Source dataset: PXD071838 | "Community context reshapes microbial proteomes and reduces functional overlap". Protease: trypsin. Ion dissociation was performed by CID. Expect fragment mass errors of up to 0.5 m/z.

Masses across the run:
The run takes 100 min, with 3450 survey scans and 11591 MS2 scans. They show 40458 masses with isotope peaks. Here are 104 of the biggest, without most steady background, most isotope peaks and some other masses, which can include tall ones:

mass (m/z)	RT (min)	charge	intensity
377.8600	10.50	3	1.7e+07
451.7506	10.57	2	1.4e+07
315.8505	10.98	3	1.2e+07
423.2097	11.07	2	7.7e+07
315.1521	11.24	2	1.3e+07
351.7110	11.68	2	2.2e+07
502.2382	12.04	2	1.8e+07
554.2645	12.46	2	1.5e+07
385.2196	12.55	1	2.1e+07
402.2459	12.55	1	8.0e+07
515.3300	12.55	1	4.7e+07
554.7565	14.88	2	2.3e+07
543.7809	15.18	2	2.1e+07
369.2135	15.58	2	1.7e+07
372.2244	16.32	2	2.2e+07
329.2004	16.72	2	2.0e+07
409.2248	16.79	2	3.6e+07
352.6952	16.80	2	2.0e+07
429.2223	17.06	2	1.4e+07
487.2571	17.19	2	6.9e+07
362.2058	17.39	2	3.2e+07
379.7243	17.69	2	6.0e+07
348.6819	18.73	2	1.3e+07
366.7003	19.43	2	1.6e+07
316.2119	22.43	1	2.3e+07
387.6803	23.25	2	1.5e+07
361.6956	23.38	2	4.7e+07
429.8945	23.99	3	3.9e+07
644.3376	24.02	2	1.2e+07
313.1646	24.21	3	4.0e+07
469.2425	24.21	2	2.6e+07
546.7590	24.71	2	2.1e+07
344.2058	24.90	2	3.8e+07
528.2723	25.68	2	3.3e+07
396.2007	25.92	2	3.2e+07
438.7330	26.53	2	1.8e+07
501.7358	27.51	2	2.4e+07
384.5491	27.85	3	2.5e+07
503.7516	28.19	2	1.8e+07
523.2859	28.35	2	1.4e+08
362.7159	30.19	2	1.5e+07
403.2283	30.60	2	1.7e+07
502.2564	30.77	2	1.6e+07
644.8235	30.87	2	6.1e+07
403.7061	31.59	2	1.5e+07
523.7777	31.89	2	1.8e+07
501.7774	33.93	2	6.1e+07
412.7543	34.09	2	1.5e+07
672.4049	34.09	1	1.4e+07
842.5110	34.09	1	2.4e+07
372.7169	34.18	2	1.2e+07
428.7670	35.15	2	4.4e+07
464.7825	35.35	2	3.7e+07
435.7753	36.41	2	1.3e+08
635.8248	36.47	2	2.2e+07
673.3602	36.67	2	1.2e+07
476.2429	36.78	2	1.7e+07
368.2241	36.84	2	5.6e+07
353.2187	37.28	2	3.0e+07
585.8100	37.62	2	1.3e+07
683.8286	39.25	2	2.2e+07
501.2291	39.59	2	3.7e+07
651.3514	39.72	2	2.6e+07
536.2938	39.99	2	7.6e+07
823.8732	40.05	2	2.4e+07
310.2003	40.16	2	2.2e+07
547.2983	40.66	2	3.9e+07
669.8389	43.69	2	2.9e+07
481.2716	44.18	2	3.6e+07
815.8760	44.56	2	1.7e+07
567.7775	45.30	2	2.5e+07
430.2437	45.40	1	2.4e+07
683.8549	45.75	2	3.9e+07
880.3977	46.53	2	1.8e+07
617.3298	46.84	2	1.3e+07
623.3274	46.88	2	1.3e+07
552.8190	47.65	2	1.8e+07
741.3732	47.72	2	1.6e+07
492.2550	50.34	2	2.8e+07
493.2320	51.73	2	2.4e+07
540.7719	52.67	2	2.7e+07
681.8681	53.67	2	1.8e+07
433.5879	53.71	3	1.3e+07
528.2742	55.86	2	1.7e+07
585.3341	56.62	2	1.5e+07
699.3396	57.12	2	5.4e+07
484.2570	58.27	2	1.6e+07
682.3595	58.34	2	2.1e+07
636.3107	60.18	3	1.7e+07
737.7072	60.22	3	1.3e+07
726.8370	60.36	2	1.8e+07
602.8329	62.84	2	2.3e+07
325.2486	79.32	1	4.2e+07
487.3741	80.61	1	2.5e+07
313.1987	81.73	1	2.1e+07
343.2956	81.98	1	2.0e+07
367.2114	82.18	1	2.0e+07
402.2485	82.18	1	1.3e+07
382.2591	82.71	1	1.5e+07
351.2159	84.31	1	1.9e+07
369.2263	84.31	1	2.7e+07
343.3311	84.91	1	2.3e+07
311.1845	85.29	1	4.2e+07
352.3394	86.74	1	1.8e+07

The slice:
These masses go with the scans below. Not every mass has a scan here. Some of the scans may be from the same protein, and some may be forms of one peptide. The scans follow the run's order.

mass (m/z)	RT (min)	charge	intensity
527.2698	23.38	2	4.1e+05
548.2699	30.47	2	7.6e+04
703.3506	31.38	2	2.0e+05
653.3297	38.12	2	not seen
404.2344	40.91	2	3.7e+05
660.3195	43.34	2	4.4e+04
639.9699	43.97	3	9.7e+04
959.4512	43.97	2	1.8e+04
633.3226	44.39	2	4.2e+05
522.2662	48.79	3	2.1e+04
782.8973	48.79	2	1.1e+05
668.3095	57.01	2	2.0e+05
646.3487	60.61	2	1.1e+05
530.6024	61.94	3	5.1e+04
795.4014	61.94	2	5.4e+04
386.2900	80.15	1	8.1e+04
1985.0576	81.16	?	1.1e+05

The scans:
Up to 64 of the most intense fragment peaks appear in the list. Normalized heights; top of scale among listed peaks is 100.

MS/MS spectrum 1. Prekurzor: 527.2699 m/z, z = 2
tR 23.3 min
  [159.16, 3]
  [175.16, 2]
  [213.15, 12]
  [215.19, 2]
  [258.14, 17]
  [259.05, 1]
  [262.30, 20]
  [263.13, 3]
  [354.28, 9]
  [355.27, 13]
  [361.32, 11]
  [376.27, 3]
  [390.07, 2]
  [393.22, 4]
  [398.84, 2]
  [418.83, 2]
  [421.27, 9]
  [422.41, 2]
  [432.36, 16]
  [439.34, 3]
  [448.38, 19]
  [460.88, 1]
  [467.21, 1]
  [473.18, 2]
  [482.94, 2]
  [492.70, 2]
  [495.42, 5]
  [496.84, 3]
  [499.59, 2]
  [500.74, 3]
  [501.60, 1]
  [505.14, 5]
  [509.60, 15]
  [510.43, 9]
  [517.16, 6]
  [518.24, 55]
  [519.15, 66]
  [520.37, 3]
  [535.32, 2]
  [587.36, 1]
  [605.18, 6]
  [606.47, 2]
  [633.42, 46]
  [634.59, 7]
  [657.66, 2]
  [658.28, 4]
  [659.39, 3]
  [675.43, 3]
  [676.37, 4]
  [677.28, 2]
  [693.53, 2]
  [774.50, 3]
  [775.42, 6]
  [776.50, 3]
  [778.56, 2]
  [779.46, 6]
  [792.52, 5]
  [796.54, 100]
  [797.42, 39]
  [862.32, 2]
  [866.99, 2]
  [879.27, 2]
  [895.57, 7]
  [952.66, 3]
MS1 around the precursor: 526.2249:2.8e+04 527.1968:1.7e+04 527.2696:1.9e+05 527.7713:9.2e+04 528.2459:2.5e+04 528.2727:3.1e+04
Hits:
1. TGVYNSAVSR (0.99)
Source protein: Uncharacterized protein (SAMN02745229_02550, A0A1M5ZPY3, Butyrivibrio fibrisolvens)
Fragment ions:
159.16: b2
175.16: y1
258.14: b3
262.30: y2
361.32: y3
393.22: a4
398.84: y7 2+
421.27: b4
422.41: b4 13C
432.36: y4
448.38: y8 2+
518.24: precursor-H2O 2+
535.32: b5
633.42: y6
634.59: y6 13C
675.43: b7-H2O
676.37: b7-NH3
677.28: b7-NH3 13C
693.53: b7
774.50: b8-H2O
775.42: b8-NH3
776.50: b8-NH3 13C
778.56: y7-H2O
779.46: y7-NH3
792.52: b8
796.54: y7
797.42: y7 13C
895.57: y8
952.66: y9

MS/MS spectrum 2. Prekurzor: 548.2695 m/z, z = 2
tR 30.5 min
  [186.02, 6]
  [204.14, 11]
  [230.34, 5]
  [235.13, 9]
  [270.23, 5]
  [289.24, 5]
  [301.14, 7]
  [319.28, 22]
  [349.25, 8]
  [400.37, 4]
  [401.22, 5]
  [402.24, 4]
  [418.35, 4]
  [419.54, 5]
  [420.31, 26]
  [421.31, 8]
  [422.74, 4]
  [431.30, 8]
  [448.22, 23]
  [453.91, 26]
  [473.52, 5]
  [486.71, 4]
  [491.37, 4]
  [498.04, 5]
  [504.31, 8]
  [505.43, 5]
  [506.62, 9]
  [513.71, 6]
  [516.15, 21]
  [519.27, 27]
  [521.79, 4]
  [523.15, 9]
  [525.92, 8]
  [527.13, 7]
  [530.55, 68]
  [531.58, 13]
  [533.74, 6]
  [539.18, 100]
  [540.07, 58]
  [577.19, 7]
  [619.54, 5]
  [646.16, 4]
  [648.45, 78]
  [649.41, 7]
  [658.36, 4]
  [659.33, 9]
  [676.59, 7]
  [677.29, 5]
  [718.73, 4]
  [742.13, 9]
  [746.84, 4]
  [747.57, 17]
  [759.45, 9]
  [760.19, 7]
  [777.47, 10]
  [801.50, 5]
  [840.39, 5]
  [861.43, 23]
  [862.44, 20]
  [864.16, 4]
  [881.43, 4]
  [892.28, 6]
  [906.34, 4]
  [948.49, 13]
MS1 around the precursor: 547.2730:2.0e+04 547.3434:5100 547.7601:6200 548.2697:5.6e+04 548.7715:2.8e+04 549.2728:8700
Hits:
1. FSNVEVTN[Deamidated]GK (0.99)
Source protein: Putative membrane protein (SAMN02745229_01434, A0A1M5YGK2, Butyrivibrio fibrisolvens)
Fragment ions:
204.14: y2
235.13: b2
301.14: y3-H2O
319.28: y3
349.25: b3
420.31: y4
421.31: y4 13C
448.22: b4
519.27: y5
539.18: precursor-H2O 2+
577.19: b5
648.45: y6
649.41: y6 13C
658.36: b6-H2O
659.33: b6-NH3
747.57: y7
759.45: b7-H2O
777.47: b7
861.43: y8
948.49: y9

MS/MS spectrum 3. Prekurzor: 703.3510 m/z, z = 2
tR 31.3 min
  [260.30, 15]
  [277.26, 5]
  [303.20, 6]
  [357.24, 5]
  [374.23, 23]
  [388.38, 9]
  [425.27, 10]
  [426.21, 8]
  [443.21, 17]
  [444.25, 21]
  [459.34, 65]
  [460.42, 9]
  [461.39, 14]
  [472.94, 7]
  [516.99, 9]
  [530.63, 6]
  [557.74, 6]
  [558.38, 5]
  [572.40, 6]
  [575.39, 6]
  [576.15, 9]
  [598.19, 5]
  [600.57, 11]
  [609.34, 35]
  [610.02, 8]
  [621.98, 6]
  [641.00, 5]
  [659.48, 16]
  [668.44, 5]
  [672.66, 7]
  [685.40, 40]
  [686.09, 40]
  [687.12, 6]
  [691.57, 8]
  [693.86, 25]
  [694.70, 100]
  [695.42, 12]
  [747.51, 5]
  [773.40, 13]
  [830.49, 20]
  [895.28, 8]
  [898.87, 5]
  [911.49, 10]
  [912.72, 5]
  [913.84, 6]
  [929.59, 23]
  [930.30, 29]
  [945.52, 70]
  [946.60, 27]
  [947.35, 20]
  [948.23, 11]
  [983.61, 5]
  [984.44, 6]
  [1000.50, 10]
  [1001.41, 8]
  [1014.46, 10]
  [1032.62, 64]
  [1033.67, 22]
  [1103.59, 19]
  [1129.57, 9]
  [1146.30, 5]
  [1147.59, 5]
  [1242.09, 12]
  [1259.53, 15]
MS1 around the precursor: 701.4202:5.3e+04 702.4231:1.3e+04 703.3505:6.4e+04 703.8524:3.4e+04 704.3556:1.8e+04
Hits:
1. TSNASN[Deamidated]GNSIAQIK (0.99)
Source protein: Uncharacterized protein (SAMN02745229_02550, A0A1M5ZPY3, Butyrivibrio fibrisolvens)
Fragment ions:
260.30: y2
303.20: b3
357.24: b4-NH3
374.23: b4
388.38: y3
443.21: b5-H2O
444.25: b5-NH3
459.34: y4
460.42: y4 13C
461.39: b5
516.99: y10 2+
558.38: b6-H2O
572.40: y5
576.15: b6
600.57: y12-H2O 2+
609.34: y12 2+
659.48: y6
694.70: precursor-H2O 2+
773.40: y7
830.49: y8
945.52: y9
946.60: y9 13C
1000.50: b11-H2O
1014.46: y10-H2O
1032.62: y10
1033.67: y10 13C
1103.59: y11
1129.57: b12-NH3
1259.53: b13

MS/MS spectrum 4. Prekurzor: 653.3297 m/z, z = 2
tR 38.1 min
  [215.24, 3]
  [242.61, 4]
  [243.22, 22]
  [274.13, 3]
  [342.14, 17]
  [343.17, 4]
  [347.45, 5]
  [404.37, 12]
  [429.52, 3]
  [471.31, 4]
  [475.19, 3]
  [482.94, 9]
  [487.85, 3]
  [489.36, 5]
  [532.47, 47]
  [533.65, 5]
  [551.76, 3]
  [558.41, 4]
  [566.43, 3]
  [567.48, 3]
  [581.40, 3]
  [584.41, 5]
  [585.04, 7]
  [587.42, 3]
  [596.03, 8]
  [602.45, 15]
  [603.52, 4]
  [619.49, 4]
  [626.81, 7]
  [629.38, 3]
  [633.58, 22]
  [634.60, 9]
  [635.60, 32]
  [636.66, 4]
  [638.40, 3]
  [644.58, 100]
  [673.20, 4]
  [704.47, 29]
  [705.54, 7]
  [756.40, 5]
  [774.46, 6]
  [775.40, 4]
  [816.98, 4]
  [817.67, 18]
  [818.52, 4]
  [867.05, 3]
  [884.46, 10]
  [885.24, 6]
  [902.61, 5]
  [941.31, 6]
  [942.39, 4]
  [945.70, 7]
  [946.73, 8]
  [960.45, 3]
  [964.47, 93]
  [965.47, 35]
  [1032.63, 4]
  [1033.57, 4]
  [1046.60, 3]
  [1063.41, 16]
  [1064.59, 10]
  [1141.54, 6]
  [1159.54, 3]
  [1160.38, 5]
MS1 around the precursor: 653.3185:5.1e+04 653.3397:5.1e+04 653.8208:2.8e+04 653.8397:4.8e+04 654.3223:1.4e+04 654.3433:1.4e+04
Hits:
1. DGTSQLATGAGSLK (0.90)
Source protein: Putative membrane protein (SAMN02745229_01434, A0A1M5YGK2, Butyrivibrio fibrisolvens)
Fragment ions:
243.22: y2-NH3
347.45: y3
404.37: y4
471.31: b5-H2O
489.36: b5
532.47: y6
533.65: y6 13C
567.48: y12 2+
584.41: b6-H2O
596.03: y13 2+
602.45: b6
603.52: b6 13C
633.58: y7
634.60: y7 13C
644.58: precursor-H2O 2+
704.47: y8
705.54: y8 13C
756.40: b8-H2O
774.46: b8
775.40: b8 13C
817.67: y9
818.52: y9 13C
884.46: b10-H2O
902.61: b10
945.70: y10
1032.63: y11
1046.60: b12

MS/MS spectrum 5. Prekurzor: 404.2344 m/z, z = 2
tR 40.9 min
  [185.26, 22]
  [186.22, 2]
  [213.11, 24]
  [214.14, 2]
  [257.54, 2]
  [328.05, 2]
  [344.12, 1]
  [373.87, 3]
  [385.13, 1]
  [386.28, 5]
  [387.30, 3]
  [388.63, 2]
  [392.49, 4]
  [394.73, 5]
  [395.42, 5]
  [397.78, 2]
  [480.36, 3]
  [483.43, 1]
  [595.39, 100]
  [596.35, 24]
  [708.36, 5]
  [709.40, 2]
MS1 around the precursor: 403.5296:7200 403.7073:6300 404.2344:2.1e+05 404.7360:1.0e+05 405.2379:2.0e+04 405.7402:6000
Hits:
1. VIDFVSK (0.65)
Source protein: Uncharacterized protein (SAMN02745229_02550, A0A1M5ZPY3, Butyrivibrio fibrisolvens), if the peptide is right
Fragment ions:
185.26: a2
213.11: b2
395.42: precursor-H2O 2+
480.36: y4
595.39: y5
596.35: y5 13C
708.36: y6
709.40: y6 13C

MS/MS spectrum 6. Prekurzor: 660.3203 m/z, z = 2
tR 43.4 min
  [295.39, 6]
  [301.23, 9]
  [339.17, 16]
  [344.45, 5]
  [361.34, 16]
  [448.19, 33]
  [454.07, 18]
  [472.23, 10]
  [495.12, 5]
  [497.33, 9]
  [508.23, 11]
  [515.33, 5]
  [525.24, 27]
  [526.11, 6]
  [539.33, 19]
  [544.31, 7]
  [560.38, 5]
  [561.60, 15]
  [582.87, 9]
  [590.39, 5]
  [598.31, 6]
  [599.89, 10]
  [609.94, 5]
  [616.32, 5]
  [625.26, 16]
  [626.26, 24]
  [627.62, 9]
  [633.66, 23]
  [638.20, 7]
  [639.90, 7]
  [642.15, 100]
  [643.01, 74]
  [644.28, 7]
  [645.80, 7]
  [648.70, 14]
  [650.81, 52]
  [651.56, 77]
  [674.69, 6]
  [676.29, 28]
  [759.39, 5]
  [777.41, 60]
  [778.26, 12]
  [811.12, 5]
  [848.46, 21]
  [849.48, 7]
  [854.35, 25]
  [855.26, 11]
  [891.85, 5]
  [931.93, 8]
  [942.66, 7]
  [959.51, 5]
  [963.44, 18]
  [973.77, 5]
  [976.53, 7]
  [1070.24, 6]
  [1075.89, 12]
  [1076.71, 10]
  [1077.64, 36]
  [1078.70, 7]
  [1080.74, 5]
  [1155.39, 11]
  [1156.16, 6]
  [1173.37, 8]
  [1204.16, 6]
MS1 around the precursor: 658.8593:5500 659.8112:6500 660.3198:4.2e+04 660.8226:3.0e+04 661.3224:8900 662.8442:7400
Hits:
1. ELNDATDLSDVK (0.99)
Source protein: Putative membrane protein (SAMN02745229_01434, A0A1M5YGK2, Butyrivibrio fibrisolvens)
Fragment ions:
339.17: b3-H2O
361.34: y3
448.19: y4
454.07: b4-H2O
472.23: b4
515.33: a5
525.24: b5-H2O
539.33: y10 2+
544.31: y5-NH3
616.32: a6
626.26: b6-H2O
644.28: b6
651.56: precursor-H2O 2+
676.29: y6
777.41: y7
778.26: y7 13C
848.46: y8
849.48: y8 13C
854.35: b8-H2O
855.26: b8-H2O 13C
959.51: b9
963.44: y9
1077.64: y10
1078.70: y10 13C
1155.39: b11-H2O

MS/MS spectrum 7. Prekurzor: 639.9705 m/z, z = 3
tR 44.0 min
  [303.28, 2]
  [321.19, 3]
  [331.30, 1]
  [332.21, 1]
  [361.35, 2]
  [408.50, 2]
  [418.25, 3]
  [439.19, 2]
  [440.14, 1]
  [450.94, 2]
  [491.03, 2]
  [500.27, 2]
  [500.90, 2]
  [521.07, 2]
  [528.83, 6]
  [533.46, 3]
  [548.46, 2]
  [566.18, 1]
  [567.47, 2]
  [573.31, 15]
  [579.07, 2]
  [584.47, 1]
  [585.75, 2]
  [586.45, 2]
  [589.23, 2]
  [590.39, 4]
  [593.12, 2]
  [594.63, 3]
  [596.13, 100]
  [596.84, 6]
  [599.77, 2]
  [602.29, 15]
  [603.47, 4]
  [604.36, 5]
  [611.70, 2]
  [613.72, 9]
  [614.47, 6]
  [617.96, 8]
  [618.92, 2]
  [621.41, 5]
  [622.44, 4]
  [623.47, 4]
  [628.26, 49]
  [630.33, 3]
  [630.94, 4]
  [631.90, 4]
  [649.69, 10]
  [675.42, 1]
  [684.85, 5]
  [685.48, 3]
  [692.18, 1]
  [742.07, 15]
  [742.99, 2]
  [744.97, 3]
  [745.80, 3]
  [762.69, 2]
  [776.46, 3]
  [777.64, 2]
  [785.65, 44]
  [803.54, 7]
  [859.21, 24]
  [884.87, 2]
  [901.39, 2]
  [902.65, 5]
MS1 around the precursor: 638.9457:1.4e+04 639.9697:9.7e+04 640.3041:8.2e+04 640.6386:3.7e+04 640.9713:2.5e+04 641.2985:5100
Hits:
1. GGSFSNAAGLGVHDDGDTLK (0.99)
Source protein: Uncharacterized protein (SAMN02745229_02550, A0A1M5ZPY3, Butyrivibrio fibrisolvens)
Fragment ions:
418.25: b5-H2O
528.83: y10 2+
573.31: y17 3+
596.13: y18-H2O 3+
602.29: y18 3+
613.72: y12 2+
621.41: b7
630.33: y6-H2O
649.69: y13 2+
742.07: y15 2+
785.65: y16 2+
859.21: y17 2+

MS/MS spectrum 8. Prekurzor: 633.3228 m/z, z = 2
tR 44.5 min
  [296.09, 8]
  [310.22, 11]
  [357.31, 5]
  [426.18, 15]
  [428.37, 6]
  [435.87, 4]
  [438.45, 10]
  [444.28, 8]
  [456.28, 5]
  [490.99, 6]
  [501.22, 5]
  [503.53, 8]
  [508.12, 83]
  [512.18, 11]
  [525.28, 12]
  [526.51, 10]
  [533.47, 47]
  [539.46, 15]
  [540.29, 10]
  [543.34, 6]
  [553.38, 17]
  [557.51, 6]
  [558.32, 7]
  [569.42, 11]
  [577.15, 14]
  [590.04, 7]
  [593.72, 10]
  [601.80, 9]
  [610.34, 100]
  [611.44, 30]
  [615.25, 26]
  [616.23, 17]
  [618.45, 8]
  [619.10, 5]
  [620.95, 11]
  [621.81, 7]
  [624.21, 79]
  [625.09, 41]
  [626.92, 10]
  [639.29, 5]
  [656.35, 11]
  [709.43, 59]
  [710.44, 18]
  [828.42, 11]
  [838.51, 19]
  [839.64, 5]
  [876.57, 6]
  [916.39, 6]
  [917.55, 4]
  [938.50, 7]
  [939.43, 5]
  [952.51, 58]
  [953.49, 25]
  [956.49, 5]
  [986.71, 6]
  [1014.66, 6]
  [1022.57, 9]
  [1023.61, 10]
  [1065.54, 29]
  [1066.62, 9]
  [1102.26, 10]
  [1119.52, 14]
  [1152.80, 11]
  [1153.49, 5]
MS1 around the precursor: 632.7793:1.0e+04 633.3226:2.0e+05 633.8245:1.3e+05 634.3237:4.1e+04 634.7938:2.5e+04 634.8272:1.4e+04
Hits:
1. ISINEVGDQYK (0.99)
Source protein: Uncharacterized protein (SAMN02745229_02550, A0A1M5ZPY3, Butyrivibrio fibrisolvens)
Fragment ions:
310.22: y2
428.37: b4
533.47: y9 2+
553.38: y4
610.34: y5
611.44: y5 13C
624.21: precursor-H2O 2+
656.35: b6
709.43: y6
710.44: y6 13C
828.42: b8
838.51: y7
839.64: y7 13C
938.50: b9-H2O
952.51: y8
953.49: y8 13C
956.49: b9
1065.54: y9
1066.62: y9 13C
1119.52: b10

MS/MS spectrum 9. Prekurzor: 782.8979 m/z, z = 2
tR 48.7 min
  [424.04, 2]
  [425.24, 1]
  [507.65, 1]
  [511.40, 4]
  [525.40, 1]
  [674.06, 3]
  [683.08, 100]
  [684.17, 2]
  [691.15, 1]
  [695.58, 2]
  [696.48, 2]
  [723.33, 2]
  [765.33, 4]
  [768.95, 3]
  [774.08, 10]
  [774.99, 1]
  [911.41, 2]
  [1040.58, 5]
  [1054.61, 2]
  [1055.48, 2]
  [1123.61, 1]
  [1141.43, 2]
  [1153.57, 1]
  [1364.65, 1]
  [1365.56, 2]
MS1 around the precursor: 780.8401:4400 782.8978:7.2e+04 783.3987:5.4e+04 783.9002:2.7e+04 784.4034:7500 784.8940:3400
Hits:
1. VTPNIETDALSYNK (0.99)
Source protein: Uncharacterized protein (SAMN02745229_02550, A0A1M5ZPY3, Butyrivibrio fibrisolvens)
Fragment ions:
511.40: y4
674.06: y12-H2O 2+
683.08: y12 2+
695.58: y6
774.08: precursor-H2O 2+
1040.58: y9
1054.61: b10

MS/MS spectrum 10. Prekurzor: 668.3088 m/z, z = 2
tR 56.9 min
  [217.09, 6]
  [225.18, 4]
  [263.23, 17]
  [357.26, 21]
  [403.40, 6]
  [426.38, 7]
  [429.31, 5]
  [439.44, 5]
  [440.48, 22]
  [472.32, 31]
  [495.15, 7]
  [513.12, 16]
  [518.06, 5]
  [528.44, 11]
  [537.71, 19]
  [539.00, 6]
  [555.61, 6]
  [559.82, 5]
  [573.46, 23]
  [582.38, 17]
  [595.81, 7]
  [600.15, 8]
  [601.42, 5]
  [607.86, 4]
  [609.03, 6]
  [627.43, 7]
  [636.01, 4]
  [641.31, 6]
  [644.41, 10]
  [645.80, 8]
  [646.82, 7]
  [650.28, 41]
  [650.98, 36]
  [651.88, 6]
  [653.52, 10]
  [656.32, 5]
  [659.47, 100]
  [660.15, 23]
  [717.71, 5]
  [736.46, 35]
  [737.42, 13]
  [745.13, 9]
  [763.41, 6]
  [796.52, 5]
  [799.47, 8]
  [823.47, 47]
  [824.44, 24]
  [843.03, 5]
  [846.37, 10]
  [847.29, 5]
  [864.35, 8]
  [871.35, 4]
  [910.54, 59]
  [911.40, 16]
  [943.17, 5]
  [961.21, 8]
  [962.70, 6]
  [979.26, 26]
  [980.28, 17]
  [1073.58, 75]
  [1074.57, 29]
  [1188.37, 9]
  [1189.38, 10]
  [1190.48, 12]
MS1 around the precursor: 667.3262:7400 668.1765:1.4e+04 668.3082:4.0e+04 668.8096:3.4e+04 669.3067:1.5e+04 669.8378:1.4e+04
Hits:
1. FDYSSYTDPIK (0.99)
Source protein: Uncharacterized protein (SAMN02745229_02550, A0A1M5ZPY3, Butyrivibrio fibrisolvens)
Fragment ions:
263.23: b2
357.26: y3
472.32: y4
495.15: b4-H2O
513.12: b4
528.44: y9-H2O 2+
573.46: y5
600.15: b5
659.47: precursor-H2O 2+
736.46: y6
737.42: y6 13C
763.41: b6
823.47: y7
824.44: y7 13C
846.37: b7-H2O
847.29: b7-H2O 13C
864.35: b7
910.54: y8
911.40: y8 13C
1073.58: y9
1074.57: y9 13C

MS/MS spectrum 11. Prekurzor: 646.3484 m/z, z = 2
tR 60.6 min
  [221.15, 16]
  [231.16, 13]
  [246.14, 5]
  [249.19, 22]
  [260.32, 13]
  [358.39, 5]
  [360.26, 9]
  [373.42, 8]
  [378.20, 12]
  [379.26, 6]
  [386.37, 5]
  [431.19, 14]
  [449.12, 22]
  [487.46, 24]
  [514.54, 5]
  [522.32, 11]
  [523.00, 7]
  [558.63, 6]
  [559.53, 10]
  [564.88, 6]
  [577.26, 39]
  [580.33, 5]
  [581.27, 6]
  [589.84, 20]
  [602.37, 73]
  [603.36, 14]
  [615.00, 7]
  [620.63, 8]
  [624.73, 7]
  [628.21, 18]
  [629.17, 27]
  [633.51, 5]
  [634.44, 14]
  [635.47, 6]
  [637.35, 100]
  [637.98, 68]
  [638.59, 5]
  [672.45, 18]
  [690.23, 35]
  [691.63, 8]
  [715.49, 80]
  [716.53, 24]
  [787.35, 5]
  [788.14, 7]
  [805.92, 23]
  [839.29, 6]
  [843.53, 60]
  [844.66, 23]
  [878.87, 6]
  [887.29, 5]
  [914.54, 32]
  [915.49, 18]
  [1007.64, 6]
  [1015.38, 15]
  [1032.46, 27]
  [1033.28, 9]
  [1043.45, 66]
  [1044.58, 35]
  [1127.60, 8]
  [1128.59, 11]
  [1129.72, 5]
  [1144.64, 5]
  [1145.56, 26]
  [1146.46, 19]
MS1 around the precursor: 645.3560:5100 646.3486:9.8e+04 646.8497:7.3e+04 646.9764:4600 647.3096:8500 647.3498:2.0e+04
Hits:
1. FTEAQLDNILK (0.99)
Source protein: Uncharacterized protein (SAMN02745229_02550, A0A1M5ZPY3, Butyrivibrio fibrisolvens)
Fragment ions:
221.15: a2
231.16: b2-H2O
249.19: b2
260.32: y2
358.39: y6 2+
360.26: b3-H2O
373.42: y3
378.20: b3
431.19: b4-H2O
449.12: b4
487.46: y4
522.32: y9 2+
577.26: b5
602.37: y5
603.36: y5 13C
637.35: precursor-H2O 2+
690.23: b6
715.49: y6
716.53: y6 13C
787.35: b7-H2O
843.53: y7
844.66: y7 13C
914.54: y8
915.49: y8 13C
1015.38: b9-NH3
1032.46: b9
1033.28: b9 13C
1043.45: y9
1044.58: y9 13C
1127.60: b10-H2O or y10-NH3
1128.59: b10-NH3
1129.72: b10-NH3 13C
1144.64: y10
1145.56: b10
1146.46: b10 13C

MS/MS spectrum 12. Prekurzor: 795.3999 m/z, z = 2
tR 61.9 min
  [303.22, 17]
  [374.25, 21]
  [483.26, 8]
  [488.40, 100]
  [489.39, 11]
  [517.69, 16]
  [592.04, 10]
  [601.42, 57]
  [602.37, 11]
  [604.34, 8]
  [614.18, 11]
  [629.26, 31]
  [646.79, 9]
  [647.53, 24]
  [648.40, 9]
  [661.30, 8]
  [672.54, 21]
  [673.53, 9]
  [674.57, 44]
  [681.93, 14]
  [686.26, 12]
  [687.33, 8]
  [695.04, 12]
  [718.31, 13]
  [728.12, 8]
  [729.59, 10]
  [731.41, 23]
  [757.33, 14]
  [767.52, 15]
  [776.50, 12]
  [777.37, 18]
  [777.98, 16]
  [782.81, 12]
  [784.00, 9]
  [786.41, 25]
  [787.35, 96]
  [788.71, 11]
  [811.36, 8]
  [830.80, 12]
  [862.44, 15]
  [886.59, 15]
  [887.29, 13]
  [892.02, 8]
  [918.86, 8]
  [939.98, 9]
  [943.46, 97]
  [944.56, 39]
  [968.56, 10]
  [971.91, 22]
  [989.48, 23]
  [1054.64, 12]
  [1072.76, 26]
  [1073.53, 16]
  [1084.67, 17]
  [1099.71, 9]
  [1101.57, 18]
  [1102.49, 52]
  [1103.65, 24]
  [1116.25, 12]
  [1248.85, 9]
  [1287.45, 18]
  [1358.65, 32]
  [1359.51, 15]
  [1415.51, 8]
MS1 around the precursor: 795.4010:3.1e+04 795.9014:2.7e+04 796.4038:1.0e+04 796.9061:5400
Hits:
1. EIFQEGVDAINAAGR (0.99)
Source protein: Uncharacterized protein (SAMN02745229_02550, A0A1M5ZPY3, Butyrivibrio fibrisolvens)
Fragment ions:
303.22: y3
374.25: y4
488.40: y5
489.39: y5 13C
601.42: y6
602.37: y6 13C
629.26: b5-H2O
647.53: b5
648.40: b5 13C
672.54: y7
673.53: y7 13C
674.57: y13 2+
686.26: b6-H2O
787.35: y8
886.59: y9
943.46: y10
944.56: y10 13C
989.48: b9
1054.64: y11-H2O
1072.76: y11
1084.67: b10-H2O
1102.49: b10
1103.65: b10 13C
1358.65: b13
1359.51: b13 13C
1415.51: b14

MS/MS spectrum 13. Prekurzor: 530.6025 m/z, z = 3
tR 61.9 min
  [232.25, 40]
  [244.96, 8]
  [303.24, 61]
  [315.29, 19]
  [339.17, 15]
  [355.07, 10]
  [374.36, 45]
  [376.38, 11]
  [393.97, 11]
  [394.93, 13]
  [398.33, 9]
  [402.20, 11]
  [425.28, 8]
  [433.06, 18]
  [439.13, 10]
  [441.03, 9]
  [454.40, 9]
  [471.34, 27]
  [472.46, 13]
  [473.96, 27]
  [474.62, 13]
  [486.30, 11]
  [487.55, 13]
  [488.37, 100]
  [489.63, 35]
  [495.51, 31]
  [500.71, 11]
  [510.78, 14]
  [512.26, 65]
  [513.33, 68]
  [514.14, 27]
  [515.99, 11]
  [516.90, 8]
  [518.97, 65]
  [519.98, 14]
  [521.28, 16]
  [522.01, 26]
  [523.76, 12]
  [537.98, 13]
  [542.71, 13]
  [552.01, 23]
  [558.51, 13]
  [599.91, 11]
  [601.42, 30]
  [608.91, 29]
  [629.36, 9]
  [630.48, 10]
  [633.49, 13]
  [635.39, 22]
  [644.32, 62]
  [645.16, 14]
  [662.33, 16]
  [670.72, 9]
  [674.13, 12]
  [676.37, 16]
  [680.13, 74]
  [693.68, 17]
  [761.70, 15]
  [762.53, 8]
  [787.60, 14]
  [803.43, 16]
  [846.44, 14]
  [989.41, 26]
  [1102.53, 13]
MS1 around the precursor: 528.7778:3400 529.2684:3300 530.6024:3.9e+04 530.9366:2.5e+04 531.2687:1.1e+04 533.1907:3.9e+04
Same neutral mass as scan 12, in a different charge state and at about the same time. Shared peaks include that scan's b10, y3, y4, y5, y6 and y8.
Hits:
1. EIFQEGVDAINAAGR (0.99)
Source protein: Uncharacterized protein (SAMN02745229_02550, A0A1M5ZPY3, Butyrivibrio fibrisolvens)
Fragment ions:
232.25: y2
303.24: y3
374.36: y4
402.20: b7 2+
471.34: y5-NH3
486.30: b9-H2O 2+
488.37: y5
495.51: b9 2+
552.01: b10 2+
599.91: b11-H2O 2+
601.42: y6
608.91: b11 2+
629.36: b5-H2O
635.39: b12-H2O 2+
644.32: b12 2+
676.37: a6
680.13: b13 2+
787.60: y8
803.43: b7
1102.53: b10

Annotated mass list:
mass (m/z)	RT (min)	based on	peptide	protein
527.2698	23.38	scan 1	TGVYNSAVSR	Uncharacterized protein (A0A1M5ZPY3)
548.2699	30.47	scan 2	FSNVEVTN[Deamidated]GK	Putative membrane protein (A0A1M5YGK2)
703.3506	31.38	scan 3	TSNASN[Deamidated]GNSIAQIK	Uncharacterized protein (A0A1M5ZPY3)
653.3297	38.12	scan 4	DGTSQLATGAGSLK	Putative membrane protein (A0A1M5YGK2)
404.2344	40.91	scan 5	VIDFVSK (uncertain)	Uncharacterized protein (A0A1M5ZPY3), if the peptide is right
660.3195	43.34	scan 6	ELNDATDLSDVK	Putative membrane protein (A0A1M5YGK2)
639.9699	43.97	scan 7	GGSFSNAAGLGVHDDGDTLK	Uncharacterized protein (A0A1M5ZPY3)
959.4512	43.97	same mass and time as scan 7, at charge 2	GGSFSNAAGLGVHDDGDTLK	Uncharacterized protein (A0A1M5ZPY3)
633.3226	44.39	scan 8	ISINEVGDQYK	Uncharacterized protein (A0A1M5ZPY3)
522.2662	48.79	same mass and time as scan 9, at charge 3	VTPNIETDALSYNK	Uncharacterized protein (A0A1M5ZPY3)
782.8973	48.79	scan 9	VTPNIETDALSYNK	Uncharacterized protein (A0A1M5ZPY3)
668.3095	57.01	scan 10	FDYSSYTDPIK	Uncharacterized protein (A0A1M5ZPY3)
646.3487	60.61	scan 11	FTEAQLDNILK	Uncharacterized protein (A0A1M5ZPY3)
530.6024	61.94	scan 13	EIFQEGVDAINAAGR	Uncharacterized protein (A0A1M5ZPY3)
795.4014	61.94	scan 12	EIFQEGVDAINAAGR	Uncharacterized protein (A0A1M5ZPY3)
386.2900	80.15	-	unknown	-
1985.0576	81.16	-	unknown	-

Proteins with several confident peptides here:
- Scans 1, 3, 7, 8, 9, 10, 11, 12 and 13: 8 peptides of Uncharacterized protein (SAMN02745229_02550, A0A1M5ZPY3, Butyrivibrio fibrisolvens). These scans cover residues 162-172, 182-191, 253-263, 352-365, 590-620, 631-644 and 689-703 of its 843 residues. Scan 5 may belong here too.
- Scans 2, 4 and 6: 3 peptides of Putative membrane protein (SAMN02745229_01434, A0A1M5YGK2, Butyrivibrio fibrisolvens). These scans cover residues 100-111, 213-222 and 408-421 of its 980 residues.